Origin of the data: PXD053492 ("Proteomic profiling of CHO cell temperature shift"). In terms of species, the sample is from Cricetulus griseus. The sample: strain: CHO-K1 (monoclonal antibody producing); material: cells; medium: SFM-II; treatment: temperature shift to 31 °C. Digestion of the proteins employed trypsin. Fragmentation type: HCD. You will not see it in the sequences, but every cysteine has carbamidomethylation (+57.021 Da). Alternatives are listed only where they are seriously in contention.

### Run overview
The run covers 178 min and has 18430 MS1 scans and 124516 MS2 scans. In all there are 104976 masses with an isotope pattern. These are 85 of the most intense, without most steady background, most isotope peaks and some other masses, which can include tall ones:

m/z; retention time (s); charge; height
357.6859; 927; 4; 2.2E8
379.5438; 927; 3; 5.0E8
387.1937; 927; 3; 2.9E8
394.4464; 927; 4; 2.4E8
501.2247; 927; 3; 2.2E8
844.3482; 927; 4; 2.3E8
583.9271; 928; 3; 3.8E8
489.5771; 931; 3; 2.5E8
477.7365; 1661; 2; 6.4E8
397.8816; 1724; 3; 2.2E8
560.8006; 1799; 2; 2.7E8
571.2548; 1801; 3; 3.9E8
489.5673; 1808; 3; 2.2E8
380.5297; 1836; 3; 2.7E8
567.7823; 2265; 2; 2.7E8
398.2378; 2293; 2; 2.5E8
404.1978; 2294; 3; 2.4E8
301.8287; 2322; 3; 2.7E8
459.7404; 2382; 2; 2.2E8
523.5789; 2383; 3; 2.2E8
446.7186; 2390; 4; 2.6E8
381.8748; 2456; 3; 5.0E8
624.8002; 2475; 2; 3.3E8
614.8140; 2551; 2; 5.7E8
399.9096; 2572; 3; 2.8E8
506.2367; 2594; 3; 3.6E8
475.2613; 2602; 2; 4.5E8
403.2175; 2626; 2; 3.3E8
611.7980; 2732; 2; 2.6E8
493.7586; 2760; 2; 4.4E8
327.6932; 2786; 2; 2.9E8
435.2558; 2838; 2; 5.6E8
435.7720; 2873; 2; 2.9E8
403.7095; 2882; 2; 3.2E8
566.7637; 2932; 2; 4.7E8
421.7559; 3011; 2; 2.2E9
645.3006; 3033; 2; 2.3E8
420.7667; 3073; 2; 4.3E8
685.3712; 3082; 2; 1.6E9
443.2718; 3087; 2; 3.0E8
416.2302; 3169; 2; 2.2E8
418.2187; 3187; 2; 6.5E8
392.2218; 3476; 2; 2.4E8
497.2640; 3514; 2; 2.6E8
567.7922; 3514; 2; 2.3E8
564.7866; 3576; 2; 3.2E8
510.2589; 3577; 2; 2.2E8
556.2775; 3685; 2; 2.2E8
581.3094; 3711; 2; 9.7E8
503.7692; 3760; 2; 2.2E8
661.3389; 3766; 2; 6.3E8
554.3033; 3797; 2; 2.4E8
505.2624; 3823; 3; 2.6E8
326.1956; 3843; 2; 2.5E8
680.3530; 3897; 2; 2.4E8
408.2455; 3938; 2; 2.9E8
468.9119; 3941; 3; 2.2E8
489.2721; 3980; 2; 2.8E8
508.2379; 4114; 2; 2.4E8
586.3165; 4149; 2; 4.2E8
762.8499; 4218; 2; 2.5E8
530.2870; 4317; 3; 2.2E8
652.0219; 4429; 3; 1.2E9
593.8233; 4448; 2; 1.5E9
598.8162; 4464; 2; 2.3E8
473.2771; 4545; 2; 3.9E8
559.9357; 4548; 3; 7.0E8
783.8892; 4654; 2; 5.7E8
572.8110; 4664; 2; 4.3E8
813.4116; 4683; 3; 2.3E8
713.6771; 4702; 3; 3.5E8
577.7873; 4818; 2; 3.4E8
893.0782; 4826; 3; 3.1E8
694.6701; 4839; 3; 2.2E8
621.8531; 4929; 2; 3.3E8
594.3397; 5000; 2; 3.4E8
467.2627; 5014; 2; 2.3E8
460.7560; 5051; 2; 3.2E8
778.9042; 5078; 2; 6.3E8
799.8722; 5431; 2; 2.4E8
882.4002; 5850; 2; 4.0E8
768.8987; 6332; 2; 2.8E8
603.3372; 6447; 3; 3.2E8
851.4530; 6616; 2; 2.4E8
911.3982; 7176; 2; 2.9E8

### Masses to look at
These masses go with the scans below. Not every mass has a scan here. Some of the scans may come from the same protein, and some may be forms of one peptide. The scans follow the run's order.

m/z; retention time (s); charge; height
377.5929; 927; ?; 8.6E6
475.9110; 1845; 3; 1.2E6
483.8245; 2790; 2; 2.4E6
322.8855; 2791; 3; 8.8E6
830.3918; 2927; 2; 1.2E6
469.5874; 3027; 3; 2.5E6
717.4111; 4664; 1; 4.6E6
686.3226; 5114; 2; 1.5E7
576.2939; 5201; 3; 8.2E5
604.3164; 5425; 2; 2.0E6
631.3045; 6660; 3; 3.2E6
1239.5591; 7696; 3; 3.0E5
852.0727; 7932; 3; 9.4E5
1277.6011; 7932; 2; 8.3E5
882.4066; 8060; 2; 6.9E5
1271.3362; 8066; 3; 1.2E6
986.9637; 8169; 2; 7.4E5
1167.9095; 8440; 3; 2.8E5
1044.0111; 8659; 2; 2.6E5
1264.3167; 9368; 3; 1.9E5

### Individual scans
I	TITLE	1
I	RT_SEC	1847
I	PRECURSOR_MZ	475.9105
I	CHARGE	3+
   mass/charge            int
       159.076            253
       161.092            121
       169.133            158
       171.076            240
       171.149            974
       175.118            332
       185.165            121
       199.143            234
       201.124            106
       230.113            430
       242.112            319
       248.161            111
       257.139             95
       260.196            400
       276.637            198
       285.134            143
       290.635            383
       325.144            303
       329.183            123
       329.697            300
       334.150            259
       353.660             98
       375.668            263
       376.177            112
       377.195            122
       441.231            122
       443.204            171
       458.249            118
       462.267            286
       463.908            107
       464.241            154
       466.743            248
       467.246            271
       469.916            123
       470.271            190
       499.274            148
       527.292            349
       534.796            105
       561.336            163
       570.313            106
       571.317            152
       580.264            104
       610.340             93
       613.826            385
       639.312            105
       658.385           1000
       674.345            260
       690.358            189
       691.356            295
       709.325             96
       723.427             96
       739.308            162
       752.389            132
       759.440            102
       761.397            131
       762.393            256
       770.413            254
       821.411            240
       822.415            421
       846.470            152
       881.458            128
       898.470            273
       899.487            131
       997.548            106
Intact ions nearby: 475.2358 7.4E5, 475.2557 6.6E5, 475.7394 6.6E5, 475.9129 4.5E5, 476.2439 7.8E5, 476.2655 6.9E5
Ranked matches:
1. HFTGHSTPVSSLR [firm, 99%]
Protein: WD repeat-containing protein 43 (Wdr43, A0A8C2QNL9)
Labelled peaks:
mz,ion
175.118,y1
257.139,a2
285.134,b2
290.635,b5^2
325.144,b6-H2O^2
329.697,y6^2
334.150,b6^2
375.668,b7-H2O^2
443.204,b4
462.267,y4
469.916,precursor-H2O^3
561.336,y5
580.264,b5
658.385,y6
759.440,y7
846.470,y8
Probable co-eluting peptide: VVSAAVQAQHSVTK, 3+, precursor 475.60. Ions: b2 199.143, y2 248.161, y5 571.317, y7 770.413, y8 898.470, y9 997.548

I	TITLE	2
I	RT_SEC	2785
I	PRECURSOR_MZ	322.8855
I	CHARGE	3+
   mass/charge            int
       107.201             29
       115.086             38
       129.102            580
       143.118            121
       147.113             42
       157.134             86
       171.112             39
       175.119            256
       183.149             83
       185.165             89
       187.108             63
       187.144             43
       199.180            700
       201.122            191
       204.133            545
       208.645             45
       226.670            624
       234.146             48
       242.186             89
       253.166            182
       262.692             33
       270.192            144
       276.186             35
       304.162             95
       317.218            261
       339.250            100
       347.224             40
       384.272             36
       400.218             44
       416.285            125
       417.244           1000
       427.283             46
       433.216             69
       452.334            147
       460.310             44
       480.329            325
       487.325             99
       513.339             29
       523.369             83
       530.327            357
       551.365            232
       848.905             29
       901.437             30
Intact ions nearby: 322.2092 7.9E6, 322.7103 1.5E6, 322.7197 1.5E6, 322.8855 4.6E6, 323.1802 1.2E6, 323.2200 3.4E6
Ranked matches:
1. LRPIAVIKG [firm, 99%]
Protein: RNA-splicing ligase RtcB homolog (Rtcb, A0A061IPK2)
Labelled peaks:
mz,ion
175.119,b3-H2O^2
187.108,y2-NH3
204.133,y2
208.645,y4^2
253.166,b2-NH3
270.192,b2
276.186,b5^2
317.218,y3
339.250,a3
416.285,y4
427.283,y8^2
452.334,a4
480.329,b4
487.325,y5
523.369,a5
551.365,b5

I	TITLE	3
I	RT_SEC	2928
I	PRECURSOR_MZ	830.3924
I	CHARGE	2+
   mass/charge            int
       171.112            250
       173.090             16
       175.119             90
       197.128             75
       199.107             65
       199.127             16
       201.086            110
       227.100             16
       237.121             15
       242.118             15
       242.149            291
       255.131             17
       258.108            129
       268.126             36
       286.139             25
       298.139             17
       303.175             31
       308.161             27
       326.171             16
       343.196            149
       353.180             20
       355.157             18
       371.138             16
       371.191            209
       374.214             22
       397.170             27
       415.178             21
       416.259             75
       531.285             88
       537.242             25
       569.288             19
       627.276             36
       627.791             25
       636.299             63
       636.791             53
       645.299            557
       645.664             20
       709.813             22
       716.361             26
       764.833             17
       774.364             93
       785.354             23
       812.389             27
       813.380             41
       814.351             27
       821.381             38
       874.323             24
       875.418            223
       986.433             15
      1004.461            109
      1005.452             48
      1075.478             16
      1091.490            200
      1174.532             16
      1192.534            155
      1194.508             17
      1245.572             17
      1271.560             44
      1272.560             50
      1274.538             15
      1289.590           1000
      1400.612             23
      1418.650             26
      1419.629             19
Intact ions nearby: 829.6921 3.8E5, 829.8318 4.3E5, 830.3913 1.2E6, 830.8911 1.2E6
Ranked matches:
1. LGAEPTSETQDDLQR [firm, 99%]
Protein: Nuclear valosin-containing protein-like (Nvl, A0A8C2LNT3)
Labelled peaks:
mz,ion
171.112,b2
173.090,AE-CO internal
175.119,y1
199.107,PT internal
201.086,AE internal
227.100,EP internal
242.149,b3
258.108,GAE internal
268.126,PTS-H2O internal
286.139,PTS internal
298.139,AEP internal
303.175,y2
343.196,a4
353.180,b4-H2O
355.157,GAEP internal
371.191,b4
415.178,EPTS internal
416.259,y3
531.285,y4
537.242,y9-H2O^2
569.288,b6
636.299,y11-H2O^2
636.791,y11-NH3^2
645.299,y11^2
709.813,y12^2
774.364,y6
821.381,precursor-H2O^2
875.418,y7
1004.461,y8
1091.490,y9
1174.532,y10-H2O
1192.534,y10
1272.560,y11-NH3
1289.590,y11
1400.612,y12-H2O

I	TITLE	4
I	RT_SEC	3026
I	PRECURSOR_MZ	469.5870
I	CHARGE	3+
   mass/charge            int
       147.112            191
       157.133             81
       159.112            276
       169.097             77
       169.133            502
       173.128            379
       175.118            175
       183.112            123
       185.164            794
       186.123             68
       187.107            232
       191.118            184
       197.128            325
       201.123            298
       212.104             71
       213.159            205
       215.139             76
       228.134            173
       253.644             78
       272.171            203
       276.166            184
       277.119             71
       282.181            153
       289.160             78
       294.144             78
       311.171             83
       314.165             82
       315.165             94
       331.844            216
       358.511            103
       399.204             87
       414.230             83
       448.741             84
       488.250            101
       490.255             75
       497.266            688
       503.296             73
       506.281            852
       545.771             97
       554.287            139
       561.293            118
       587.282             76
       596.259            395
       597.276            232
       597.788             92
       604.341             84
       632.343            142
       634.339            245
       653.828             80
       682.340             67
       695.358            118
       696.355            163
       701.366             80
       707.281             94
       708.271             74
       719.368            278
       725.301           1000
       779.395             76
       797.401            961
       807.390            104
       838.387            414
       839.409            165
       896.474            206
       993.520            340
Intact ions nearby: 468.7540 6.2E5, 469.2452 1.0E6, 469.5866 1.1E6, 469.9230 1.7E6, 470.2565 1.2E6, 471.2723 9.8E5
Ranked matches:
1. VSLNPVYQPHPR [firm, 99%]
Protein: Coronin (H671_7g18649, A0A061HW82)
Labelled peaks:
mz,ion
159.112,a2
169.097,b2-H2O
175.118,y1
187.107,b2
253.644,y4^2
272.171,y2
282.181,b3-H2O
311.171,NPV internal
315.165,SLN internal
399.204,y6^2
414.230,b4
448.741,y7^2
488.250,PVYQ internal
497.266,y8^2
506.281,y4
545.771,y9-NH3^2
554.287,y9^2
634.339,y5
797.401,y6
896.474,y7
993.520,y8

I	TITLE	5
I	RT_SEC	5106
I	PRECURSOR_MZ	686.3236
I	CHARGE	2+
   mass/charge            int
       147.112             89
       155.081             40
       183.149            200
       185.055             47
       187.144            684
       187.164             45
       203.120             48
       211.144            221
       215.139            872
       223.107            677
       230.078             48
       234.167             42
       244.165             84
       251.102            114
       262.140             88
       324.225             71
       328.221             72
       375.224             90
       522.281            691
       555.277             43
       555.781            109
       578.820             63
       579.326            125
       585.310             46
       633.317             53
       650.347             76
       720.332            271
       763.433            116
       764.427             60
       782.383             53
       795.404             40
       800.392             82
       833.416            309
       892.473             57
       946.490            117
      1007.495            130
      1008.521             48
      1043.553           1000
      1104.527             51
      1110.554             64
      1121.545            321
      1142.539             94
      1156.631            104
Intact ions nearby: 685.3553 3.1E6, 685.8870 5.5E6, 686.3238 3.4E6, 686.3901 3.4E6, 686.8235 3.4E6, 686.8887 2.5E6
Ranked matches:
1. SYNDELQFLDK [firm, 99%]
Protein: RNA-splicing ligase RtcB homolog (Rtcb, A0A061IPK2)
Labelled peaks:
mz,ion
147.112,y1
223.107,a2
251.102,b2
262.140,y2
375.224,y3
633.317,y5-NH3
650.347,y5
763.433,y6
892.473,y7
1007.495,y8
1104.527,y9-NH3
1121.545,y9
Probable co-eluting peptide: TIIPLISQCTPK, 2+, precursor 685.89. Ions: b2 215.139, y2 244.165, b3 328.221, y6 720.332, y7 833.416, y9 1043.553, y10 1156.631

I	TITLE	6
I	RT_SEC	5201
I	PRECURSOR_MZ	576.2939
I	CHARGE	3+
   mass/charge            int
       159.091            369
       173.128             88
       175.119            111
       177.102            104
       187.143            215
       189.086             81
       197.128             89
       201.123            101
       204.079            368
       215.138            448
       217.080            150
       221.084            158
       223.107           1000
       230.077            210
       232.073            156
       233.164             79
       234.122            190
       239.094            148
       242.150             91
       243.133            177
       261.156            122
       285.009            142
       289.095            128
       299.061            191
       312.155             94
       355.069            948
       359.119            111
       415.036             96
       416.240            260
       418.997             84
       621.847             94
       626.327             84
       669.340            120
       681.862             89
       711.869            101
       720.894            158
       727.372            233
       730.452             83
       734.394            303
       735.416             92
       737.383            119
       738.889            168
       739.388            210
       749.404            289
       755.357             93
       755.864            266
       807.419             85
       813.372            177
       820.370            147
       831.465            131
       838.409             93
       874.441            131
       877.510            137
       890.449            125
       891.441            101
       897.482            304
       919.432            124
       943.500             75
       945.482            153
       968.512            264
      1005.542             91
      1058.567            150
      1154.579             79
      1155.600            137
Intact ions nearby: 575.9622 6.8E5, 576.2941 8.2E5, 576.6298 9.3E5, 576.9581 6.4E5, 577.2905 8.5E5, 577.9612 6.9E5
Ranked matches:
1. SYNDELQFLDKINK [good, 90%]
Protein: RNA-splicing ligase RtcB homolog (Rtcb, A0A061IPK2)
Labelled peaks:
mz,ion
223.107,a2
261.156,y2
681.862,y11^2
730.452,y6
738.889,y12^2
739.388,y12^2 13C
877.510,y7
Probable co-eluting peptide: LEDTLWAGLTDQHVK, 3+, precursor 575.96. Ions: b2 243.133, y5 626.327, y6 727.372, y8 897.482, y9 968.512

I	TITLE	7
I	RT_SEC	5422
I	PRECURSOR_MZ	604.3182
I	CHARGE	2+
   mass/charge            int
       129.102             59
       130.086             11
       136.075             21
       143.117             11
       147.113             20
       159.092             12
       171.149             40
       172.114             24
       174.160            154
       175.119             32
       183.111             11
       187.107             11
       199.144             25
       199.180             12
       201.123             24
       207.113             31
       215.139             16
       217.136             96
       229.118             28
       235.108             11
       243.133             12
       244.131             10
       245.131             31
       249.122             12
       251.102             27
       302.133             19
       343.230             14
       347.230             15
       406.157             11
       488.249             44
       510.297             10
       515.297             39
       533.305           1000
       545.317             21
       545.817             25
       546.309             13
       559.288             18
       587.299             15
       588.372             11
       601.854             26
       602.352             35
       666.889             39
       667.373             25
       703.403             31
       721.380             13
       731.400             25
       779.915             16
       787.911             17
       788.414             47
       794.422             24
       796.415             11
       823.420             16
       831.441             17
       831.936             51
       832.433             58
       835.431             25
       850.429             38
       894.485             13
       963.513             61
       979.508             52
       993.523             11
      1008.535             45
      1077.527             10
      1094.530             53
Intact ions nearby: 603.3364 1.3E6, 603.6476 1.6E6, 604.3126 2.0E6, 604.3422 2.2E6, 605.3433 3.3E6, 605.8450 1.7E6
Ranked matches:
1. IDFEDIQSLK [good, 90%]
Protein: C-X-C motif chemokine (H671_1g1363, A0A061INB9)
Labelled peaks:
mz,ion
129.102,y1-H2O
130.086,y1-NH3
147.113,y1
201.123,a2
229.118,b2
347.230,y3
588.372,y5
703.403,y6
832.433,y7
979.508,y8
1077.527,y9-NH3
1094.530,y9

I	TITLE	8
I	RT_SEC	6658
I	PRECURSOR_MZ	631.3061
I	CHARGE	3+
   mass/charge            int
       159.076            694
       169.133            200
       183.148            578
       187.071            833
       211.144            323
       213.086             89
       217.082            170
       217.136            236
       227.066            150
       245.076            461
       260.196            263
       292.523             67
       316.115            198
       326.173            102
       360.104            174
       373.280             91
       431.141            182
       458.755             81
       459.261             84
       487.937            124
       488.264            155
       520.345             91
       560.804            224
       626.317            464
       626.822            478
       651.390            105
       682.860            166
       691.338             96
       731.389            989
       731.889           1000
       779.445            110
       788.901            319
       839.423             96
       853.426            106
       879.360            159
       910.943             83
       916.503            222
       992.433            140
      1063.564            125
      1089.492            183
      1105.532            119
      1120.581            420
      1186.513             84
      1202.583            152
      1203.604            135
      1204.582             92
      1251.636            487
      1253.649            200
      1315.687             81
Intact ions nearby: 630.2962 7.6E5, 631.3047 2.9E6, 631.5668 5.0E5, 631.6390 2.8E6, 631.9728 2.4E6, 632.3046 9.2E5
Ranked matches:
1. ADEDPIMGFHQMFLLK [firm, 99%]
Protein: Nuclear transport factor 2 (Nutf2, G3HKX2)
Labelled peaks:
mz,ion
159.076,a2
183.148,PI-CO internal
187.071,b2
211.144,PI internal
213.086,DP internal
217.082,DE-CO internal
227.066,DE-H2O internal
245.076,DE internal
260.196,y2
316.115,b3
326.173,DPI internal
360.104,DED internal
373.280,y3
431.141,b4
458.755,y7^2
459.261,y7^2 13C
520.345,y4
560.804,y9^2
626.317,y10^2
626.822,y10^2 13C
651.390,y5
682.860,y11^2
731.389,y12^2
731.889,y12^2 13C
779.445,y6
788.901,y13^2
853.426,y14^2
910.943,y15^2
916.503,y7
1063.564,y8
1120.581,y9
1251.636,y10

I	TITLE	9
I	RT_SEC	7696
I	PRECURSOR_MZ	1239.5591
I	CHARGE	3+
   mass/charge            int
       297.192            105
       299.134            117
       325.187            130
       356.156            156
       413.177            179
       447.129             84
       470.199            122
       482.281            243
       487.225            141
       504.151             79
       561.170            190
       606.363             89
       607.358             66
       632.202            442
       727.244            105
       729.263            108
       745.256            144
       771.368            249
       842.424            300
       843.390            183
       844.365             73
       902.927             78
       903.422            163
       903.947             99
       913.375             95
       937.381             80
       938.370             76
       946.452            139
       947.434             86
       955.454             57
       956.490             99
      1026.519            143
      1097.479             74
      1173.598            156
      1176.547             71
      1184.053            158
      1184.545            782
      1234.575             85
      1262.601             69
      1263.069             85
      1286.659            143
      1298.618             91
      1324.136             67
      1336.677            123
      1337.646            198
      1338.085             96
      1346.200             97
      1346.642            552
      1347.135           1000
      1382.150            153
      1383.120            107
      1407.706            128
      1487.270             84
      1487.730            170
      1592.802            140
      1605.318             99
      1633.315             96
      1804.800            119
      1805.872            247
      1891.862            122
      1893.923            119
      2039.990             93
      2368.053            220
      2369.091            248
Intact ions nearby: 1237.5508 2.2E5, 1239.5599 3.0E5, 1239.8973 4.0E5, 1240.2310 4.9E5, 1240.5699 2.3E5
Ranked matches:
1. (+42.01)-AAGGGGGCDPLAPAGVPCAFSPDGQAYFALASSDGHLR [good, 90%]
Protein: WD repeat-containing protein 43 (Wdr43, A0A8C2QNL9)
Labelled peaks:
mz,ion
299.134,b4
325.187,PAGV internal
356.156,b5
413.177,b6
470.199,b7
482.281,y4
727.244,b9-H2O
745.256,b9
771.368,y7
842.424,y8
902.927,y17^2
903.422,y17^2 13C
937.381,b11-H2O
946.452,y18^2
1026.519,y10
1173.598,y11
1184.053,y22^2
1336.677,y12
1337.646,y26-NH3^2
1407.706,y13
1592.802,y15
1891.862,y18

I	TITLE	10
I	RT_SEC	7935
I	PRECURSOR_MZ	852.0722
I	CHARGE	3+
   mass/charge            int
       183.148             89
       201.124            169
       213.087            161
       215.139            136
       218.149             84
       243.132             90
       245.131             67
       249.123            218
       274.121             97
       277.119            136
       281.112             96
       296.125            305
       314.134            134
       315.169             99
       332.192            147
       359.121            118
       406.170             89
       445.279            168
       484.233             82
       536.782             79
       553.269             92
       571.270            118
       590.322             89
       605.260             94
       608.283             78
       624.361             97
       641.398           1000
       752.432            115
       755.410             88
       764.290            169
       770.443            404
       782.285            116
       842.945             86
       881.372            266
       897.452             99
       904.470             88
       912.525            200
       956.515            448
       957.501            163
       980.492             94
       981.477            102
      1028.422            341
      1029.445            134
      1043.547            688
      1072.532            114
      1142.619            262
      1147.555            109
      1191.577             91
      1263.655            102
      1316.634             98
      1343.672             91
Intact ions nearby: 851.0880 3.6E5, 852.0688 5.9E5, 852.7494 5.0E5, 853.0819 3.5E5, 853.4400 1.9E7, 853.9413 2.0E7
Ranked matches:
1. EFFQDDVFPDTAVSWEPVLNAK [firm, 99%]
Protein: Coronin (H671_7g18649, A0A061HW82)
Labelled peaks:
mz,ion
201.124,y2-NH3
213.087,PD internal
218.149,y2
249.123,a2
277.119,b2
296.125,PDT-H2O internal
314.134,PDT internal
315.169,y3-NH3
332.192,y3
359.121,QDD internal
406.170,b3-H2O
445.279,y4
571.270,PDTAVS internal
624.361,y6-NH3
641.398,y6
752.432,y7-H2O
764.290,b6-H2O
770.443,y7
782.285,b6
881.372,b7
956.515,y8
1028.422,b8
1043.547,y9
1142.619,y10

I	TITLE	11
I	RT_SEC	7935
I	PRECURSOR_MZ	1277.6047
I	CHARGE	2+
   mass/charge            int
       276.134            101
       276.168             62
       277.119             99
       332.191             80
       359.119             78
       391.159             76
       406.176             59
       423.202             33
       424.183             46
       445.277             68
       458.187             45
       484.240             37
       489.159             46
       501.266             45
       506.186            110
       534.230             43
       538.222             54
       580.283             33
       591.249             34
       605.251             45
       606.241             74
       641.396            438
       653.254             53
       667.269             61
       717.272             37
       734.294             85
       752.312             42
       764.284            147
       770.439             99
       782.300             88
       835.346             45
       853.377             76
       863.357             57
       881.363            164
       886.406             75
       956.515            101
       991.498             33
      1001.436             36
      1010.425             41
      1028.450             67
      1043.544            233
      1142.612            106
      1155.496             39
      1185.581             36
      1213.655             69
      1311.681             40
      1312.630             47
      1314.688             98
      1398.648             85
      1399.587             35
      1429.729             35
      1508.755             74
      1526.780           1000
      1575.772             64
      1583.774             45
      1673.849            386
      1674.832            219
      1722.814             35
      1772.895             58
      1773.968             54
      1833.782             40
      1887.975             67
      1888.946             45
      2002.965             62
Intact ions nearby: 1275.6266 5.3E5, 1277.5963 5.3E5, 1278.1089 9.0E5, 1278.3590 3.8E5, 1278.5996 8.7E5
Same neutral mass as scan 10, at another charge and at about the same time. The peaks in common include scan 10's b7, y3, y4, y6, y7, y8, y9 and y10.
Ranked matches:
1. EFFQDDVFPDTAVSWEPVLNAK [firm, 99%]
Protein: Coronin (H671_7g18649, A0A061HW82)
Labelled peaks:
mz,ion
276.134,FQ internal
277.119,b2
332.191,y3
359.119,QDD internal
391.159,FQD internal
406.176,b3-H2O
423.202,FFQ internal
424.183,b3
445.277,y4
458.187,QDDV internal
484.240,PDTAV internal
506.186,FQDD internal
534.230,b4-H2O
641.396,y6
667.269,b5
764.284,b6-H2O
770.439,y7
782.300,b6
863.357,b7-H2O
881.363,b7
956.515,y8
1010.425,b8-H2O
1043.544,y9
1142.612,y10
1213.655,y11
1314.688,y12
1429.729,y13
1508.755,y14-H2O
1526.780,y14
1673.849,y15
1772.895,y16
2002.965,y18

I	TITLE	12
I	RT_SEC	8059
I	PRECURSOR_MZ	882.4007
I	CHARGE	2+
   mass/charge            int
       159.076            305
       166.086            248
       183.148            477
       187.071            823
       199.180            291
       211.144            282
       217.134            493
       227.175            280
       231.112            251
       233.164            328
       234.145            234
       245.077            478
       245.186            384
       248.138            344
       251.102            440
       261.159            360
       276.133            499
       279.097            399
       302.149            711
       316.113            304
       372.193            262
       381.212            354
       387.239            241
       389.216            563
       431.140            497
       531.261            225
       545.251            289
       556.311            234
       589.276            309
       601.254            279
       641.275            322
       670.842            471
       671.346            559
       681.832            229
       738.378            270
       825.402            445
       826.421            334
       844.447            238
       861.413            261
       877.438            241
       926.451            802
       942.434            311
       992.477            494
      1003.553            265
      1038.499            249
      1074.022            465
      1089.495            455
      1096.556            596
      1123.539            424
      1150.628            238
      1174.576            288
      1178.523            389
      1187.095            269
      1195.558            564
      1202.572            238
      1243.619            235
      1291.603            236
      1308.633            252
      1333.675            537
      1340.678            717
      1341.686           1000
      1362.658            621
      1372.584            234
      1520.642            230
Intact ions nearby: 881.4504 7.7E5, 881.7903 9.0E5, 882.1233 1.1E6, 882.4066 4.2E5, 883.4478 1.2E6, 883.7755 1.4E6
Against scan 8, this peptide measures about 128.11 Da lighter. Shared peaks include that scan's b2, b3 and b4. Shifted by that mass: that scan's y10 to 1123.539 (y9 here).
Ranked matches:
1. ADEDPIMGFHQMFLL [fair, 80%]
Protein: Nuclear transport factor 2 (Nutf2, G3HKX2), if the peptide is right
Labelled peaks:
mz,ion
159.076,a2
187.071,b2
227.175,y2-H2O
245.186,y2
316.113,b3
431.140,b4
641.275,b6
1123.539,y9
1333.675,y11

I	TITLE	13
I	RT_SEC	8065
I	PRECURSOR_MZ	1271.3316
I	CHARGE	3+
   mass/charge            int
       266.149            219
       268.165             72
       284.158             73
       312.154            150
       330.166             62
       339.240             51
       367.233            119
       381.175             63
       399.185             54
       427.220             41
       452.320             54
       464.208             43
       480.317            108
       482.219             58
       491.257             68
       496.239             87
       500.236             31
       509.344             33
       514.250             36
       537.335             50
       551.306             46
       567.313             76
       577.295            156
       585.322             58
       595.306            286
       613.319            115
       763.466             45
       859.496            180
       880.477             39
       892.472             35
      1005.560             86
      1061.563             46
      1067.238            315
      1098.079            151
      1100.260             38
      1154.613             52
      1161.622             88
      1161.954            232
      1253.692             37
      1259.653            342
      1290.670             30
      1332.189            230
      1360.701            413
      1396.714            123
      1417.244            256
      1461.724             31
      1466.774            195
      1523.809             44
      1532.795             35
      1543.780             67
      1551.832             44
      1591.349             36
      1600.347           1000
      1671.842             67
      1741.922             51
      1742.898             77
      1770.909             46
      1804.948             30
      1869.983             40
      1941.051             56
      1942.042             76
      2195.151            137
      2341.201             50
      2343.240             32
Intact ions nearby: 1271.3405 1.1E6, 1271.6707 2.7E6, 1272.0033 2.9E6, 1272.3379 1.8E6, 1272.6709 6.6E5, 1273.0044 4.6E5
Ranked matches:
1. DTLPSVPGIVLGPEELPVEVVQFHPTSDGVLVSTAGR [firm, 99%]
Protein: Coronin (H671_7g18649, A0A061HW82)
Labelled peaks:
mz,ion
266.149,PSV-H2O internal
268.165,PGI internal
284.158,PSV internal
312.154,b3-H2O
330.166,b3
367.233,VPGI internal
427.220,b4
480.317,PGIVL internal
491.257,y5
496.239,b5-H2O
514.250,b5
537.335,PGIVLG internal
585.322,a6
595.306,b6-H2O
613.319,b6
859.496,y9
880.477,b9
1061.563,y11
1098.079,y21^2
1154.613,y22^2
1161.622,y34^3
1161.954,y34^3 13C
1259.653,y13
1332.189,y25^2
1360.701,y26^2
1396.714,y14
1417.244,y27^2
1466.774,y28^2
1543.780,y15
1551.832,y30^2
1591.349,y31-H2O^2
1600.347,y31^2
1671.842,y16
1741.922,y34^2
1770.909,y17
1869.983,y18
2195.151,y21

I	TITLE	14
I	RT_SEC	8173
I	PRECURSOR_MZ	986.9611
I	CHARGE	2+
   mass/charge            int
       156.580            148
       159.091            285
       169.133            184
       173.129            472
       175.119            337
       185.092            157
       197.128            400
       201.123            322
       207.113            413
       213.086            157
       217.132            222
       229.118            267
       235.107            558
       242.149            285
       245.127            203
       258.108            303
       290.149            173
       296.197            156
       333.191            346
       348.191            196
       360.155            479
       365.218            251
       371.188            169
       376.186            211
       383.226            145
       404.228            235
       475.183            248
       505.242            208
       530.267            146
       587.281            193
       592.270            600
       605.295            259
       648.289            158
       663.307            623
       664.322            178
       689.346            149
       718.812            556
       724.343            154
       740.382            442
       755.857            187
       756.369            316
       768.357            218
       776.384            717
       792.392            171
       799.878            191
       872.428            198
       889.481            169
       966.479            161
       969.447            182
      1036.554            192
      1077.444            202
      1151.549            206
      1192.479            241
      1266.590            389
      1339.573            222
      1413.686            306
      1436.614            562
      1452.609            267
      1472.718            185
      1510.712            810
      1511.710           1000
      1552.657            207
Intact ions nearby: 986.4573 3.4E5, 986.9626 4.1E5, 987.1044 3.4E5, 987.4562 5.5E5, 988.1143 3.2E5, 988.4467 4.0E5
Ranked matches:
1. LDFSPFDDFLLASGSADR [firm, 99%]
Protein: Coronin (H671_7g18649, A0A061HW82)
Labelled peaks:
mz,ion
175.119,y1
201.123,a2
229.118,b2
290.149,y2
348.191,a3
360.155,PFD internal
376.186,b3
475.183,PFDD internal
505.242,y5
592.270,y6
663.307,y7
755.857,y14^2
776.384,y8
889.481,y9
1036.554,y10
1151.549,y11
1266.590,y12
1413.686,y13
1510.712,y14
1511.710,y14 13C

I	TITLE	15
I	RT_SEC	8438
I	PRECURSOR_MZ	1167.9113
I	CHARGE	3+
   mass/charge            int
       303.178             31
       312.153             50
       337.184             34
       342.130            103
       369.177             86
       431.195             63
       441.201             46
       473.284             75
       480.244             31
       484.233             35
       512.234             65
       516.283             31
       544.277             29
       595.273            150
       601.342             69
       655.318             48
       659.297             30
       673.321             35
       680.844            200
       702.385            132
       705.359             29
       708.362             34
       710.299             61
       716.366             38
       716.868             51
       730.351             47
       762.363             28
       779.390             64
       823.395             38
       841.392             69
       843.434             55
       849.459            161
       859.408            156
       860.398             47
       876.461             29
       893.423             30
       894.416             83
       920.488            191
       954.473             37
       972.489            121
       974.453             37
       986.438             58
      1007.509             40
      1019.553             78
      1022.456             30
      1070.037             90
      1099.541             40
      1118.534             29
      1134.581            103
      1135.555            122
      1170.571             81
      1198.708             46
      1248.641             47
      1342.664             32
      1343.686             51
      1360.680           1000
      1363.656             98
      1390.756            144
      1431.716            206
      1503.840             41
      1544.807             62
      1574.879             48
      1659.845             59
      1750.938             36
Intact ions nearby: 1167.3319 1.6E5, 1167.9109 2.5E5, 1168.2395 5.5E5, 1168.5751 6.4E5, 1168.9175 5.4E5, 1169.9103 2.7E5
Ranked matches:
1. ELGMIEWIYLDPEGPVDLAPEDVAFTQGLQR [firm, 99%]
Protein: Friend virus susceptibility protein 1 (C6H19orf48, G3I4S4)
Labelled peaks:
mz,ion
303.178,y2
312.153,PVD internal
342.130,DPE internal
369.177,GPVD internal
431.195,b4
441.201,PEDV internal
473.284,y4
480.244,PEGPV internal
512.234,PEDVA internal
516.283,a5
544.277,b5
595.273,PEGPVD internal
601.342,y5
655.318,b6-H2O
673.321,b6
680.844,y12^2
702.385,y6
716.366,y13^2
716.868,y13^2 13C
841.392,b7-H2O
849.459,y7
859.408,b7
920.488,y8
954.473,b8-H2O
972.489,b8
1019.553,y9
1070.037,y20^2
1118.534,y21-H2O^2
1134.581,y10
1135.555,b9
1248.641,b10
1342.664,y12-H2O
1360.680,y12
1363.656,b11
1431.716,y13
1544.807,y14
1659.845,y15

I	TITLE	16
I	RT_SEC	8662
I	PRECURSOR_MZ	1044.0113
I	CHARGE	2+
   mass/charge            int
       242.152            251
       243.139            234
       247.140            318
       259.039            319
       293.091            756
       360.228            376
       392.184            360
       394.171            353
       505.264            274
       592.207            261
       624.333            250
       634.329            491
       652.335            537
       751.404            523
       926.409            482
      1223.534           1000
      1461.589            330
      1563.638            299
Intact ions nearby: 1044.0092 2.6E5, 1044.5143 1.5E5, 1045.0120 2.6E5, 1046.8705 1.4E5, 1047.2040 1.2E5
Ranked matches:
1. VFLYEVLPEAPFFLECN [good, 90%]
Protein: Coronin (H671_7g18649, A0A061HW82)
Labelled peaks:
mz,ion
247.140,b2
293.091,y2
360.228,b3
392.184,YEV internal
505.264,LYEV internal
634.329,b5-H2O
652.335,b5
751.404,b6
926.409,y7
1223.534,y10

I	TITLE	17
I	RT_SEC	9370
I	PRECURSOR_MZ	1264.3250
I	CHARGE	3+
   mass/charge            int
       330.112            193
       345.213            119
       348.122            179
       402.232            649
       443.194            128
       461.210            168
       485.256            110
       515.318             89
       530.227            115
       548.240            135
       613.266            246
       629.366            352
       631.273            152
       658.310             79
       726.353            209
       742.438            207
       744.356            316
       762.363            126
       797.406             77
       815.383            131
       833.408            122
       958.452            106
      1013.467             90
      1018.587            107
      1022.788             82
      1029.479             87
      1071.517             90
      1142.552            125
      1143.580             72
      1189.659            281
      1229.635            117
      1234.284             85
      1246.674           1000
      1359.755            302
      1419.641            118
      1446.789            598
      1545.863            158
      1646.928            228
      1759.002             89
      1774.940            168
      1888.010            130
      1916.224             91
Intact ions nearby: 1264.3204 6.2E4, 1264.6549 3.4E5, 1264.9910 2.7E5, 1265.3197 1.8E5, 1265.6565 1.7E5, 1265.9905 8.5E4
Ranked matches:
1. DMTLSTIASEQEIIEELIQTVSLGGNYLLNIGPTK [firm, 99%]
Protein: Alpha-L-fucosidase (Fuca1, G3HMV7)
Labelled peaks:
mz,ion
330.112,b3-H2O
345.213,y3
348.122,b3
402.232,y4
443.194,b4-H2O
461.210,b4
485.256,EIIE internal
515.318,y5
530.227,b5-H2O
548.240,b5
629.366,y6
631.273,b6-H2O
742.438,y7
744.356,b7-H2O
762.363,b7
815.383,b8-H2O
833.408,b8
1018.587,y9
1189.659,y11
1229.635,y12-NH3
1246.674,y12
1359.755,y13
1419.641,b13
1446.789,y14
1545.863,y15
1646.928,y16
1774.940,y17

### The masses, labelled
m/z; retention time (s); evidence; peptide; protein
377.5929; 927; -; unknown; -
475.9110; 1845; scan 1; HFTGHSTPVSSLR; Wdr43
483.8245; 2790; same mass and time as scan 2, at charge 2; LRPIAVIKG; Rtcb
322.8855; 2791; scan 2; LRPIAVIKG; Rtcb
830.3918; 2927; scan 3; LGAEPTSETQDDLQR; Nvl
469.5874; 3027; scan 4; VSLNPVYQPHPR; Coronin (A0A061HW82)
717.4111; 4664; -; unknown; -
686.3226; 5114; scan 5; SYNDELQFLDK; Rtcb
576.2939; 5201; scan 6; SYNDELQFLDKINK; Rtcb
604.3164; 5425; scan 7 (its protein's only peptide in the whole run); IDFEDIQSLK; C-X-C motif chemokine (A0A061INB9) (rests on one peptide)
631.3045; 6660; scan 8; ADEDPIMGFHQMFLLK; Nutf2
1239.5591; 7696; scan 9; (+42.01)-AAGGGGGCDPLAPAGVPCAFSPDGQAYFALASSDGHLR; Wdr43
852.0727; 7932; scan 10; EFFQDDVFPDTAVSWEPVLNAK; Coronin (A0A061HW82)
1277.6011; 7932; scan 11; EFFQDDVFPDTAVSWEPVLNAK; Coronin (A0A061HW82)
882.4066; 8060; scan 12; ADEDPIMGFHQMFLL (uncertain); Nutf2, if the peptide is right
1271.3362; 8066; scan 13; DTLPSVPGIVLGPEELPVEVVQFHPTSDGVLVSTAGR; Coronin (A0A061HW82)
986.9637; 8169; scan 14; LDFSPFDDFLLASGSADR; Coronin (A0A061HW82)
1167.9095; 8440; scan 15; ELGMIEWIYLDPEGPVDLAPEDVAFTQGLQR; C6H19orf48
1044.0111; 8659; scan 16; VFLYEVLPEAPFFLECN; Coronin (A0A061HW82)
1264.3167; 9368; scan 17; DMTLSTIASEQEIIEELIQTVSLGGNYLLNIGPTK; Fuca1

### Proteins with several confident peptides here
- Scans 1 and 9: 2 peptides of WD repeat-containing protein 43 (Wdr43, A0A8C2QNL9). These scans cover residues 2-39 and 203-215 of its 679 residues.
- Scans 2, 5 and 6: 3 peptides of RNA-splicing ligase RtcB homolog (Rtcb, A0A061IPK2). These scans cover residues 4-17 and 497-505 of its 505 residues.
- Scans 4, 10, 11, 13, 14 and 16: 5 peptides of Coronin (H671_7g18649, A0A061HW82). These scans cover residues 104-121, 133-169, 404-415, 774-790 and 840-861 of its 1067 residues.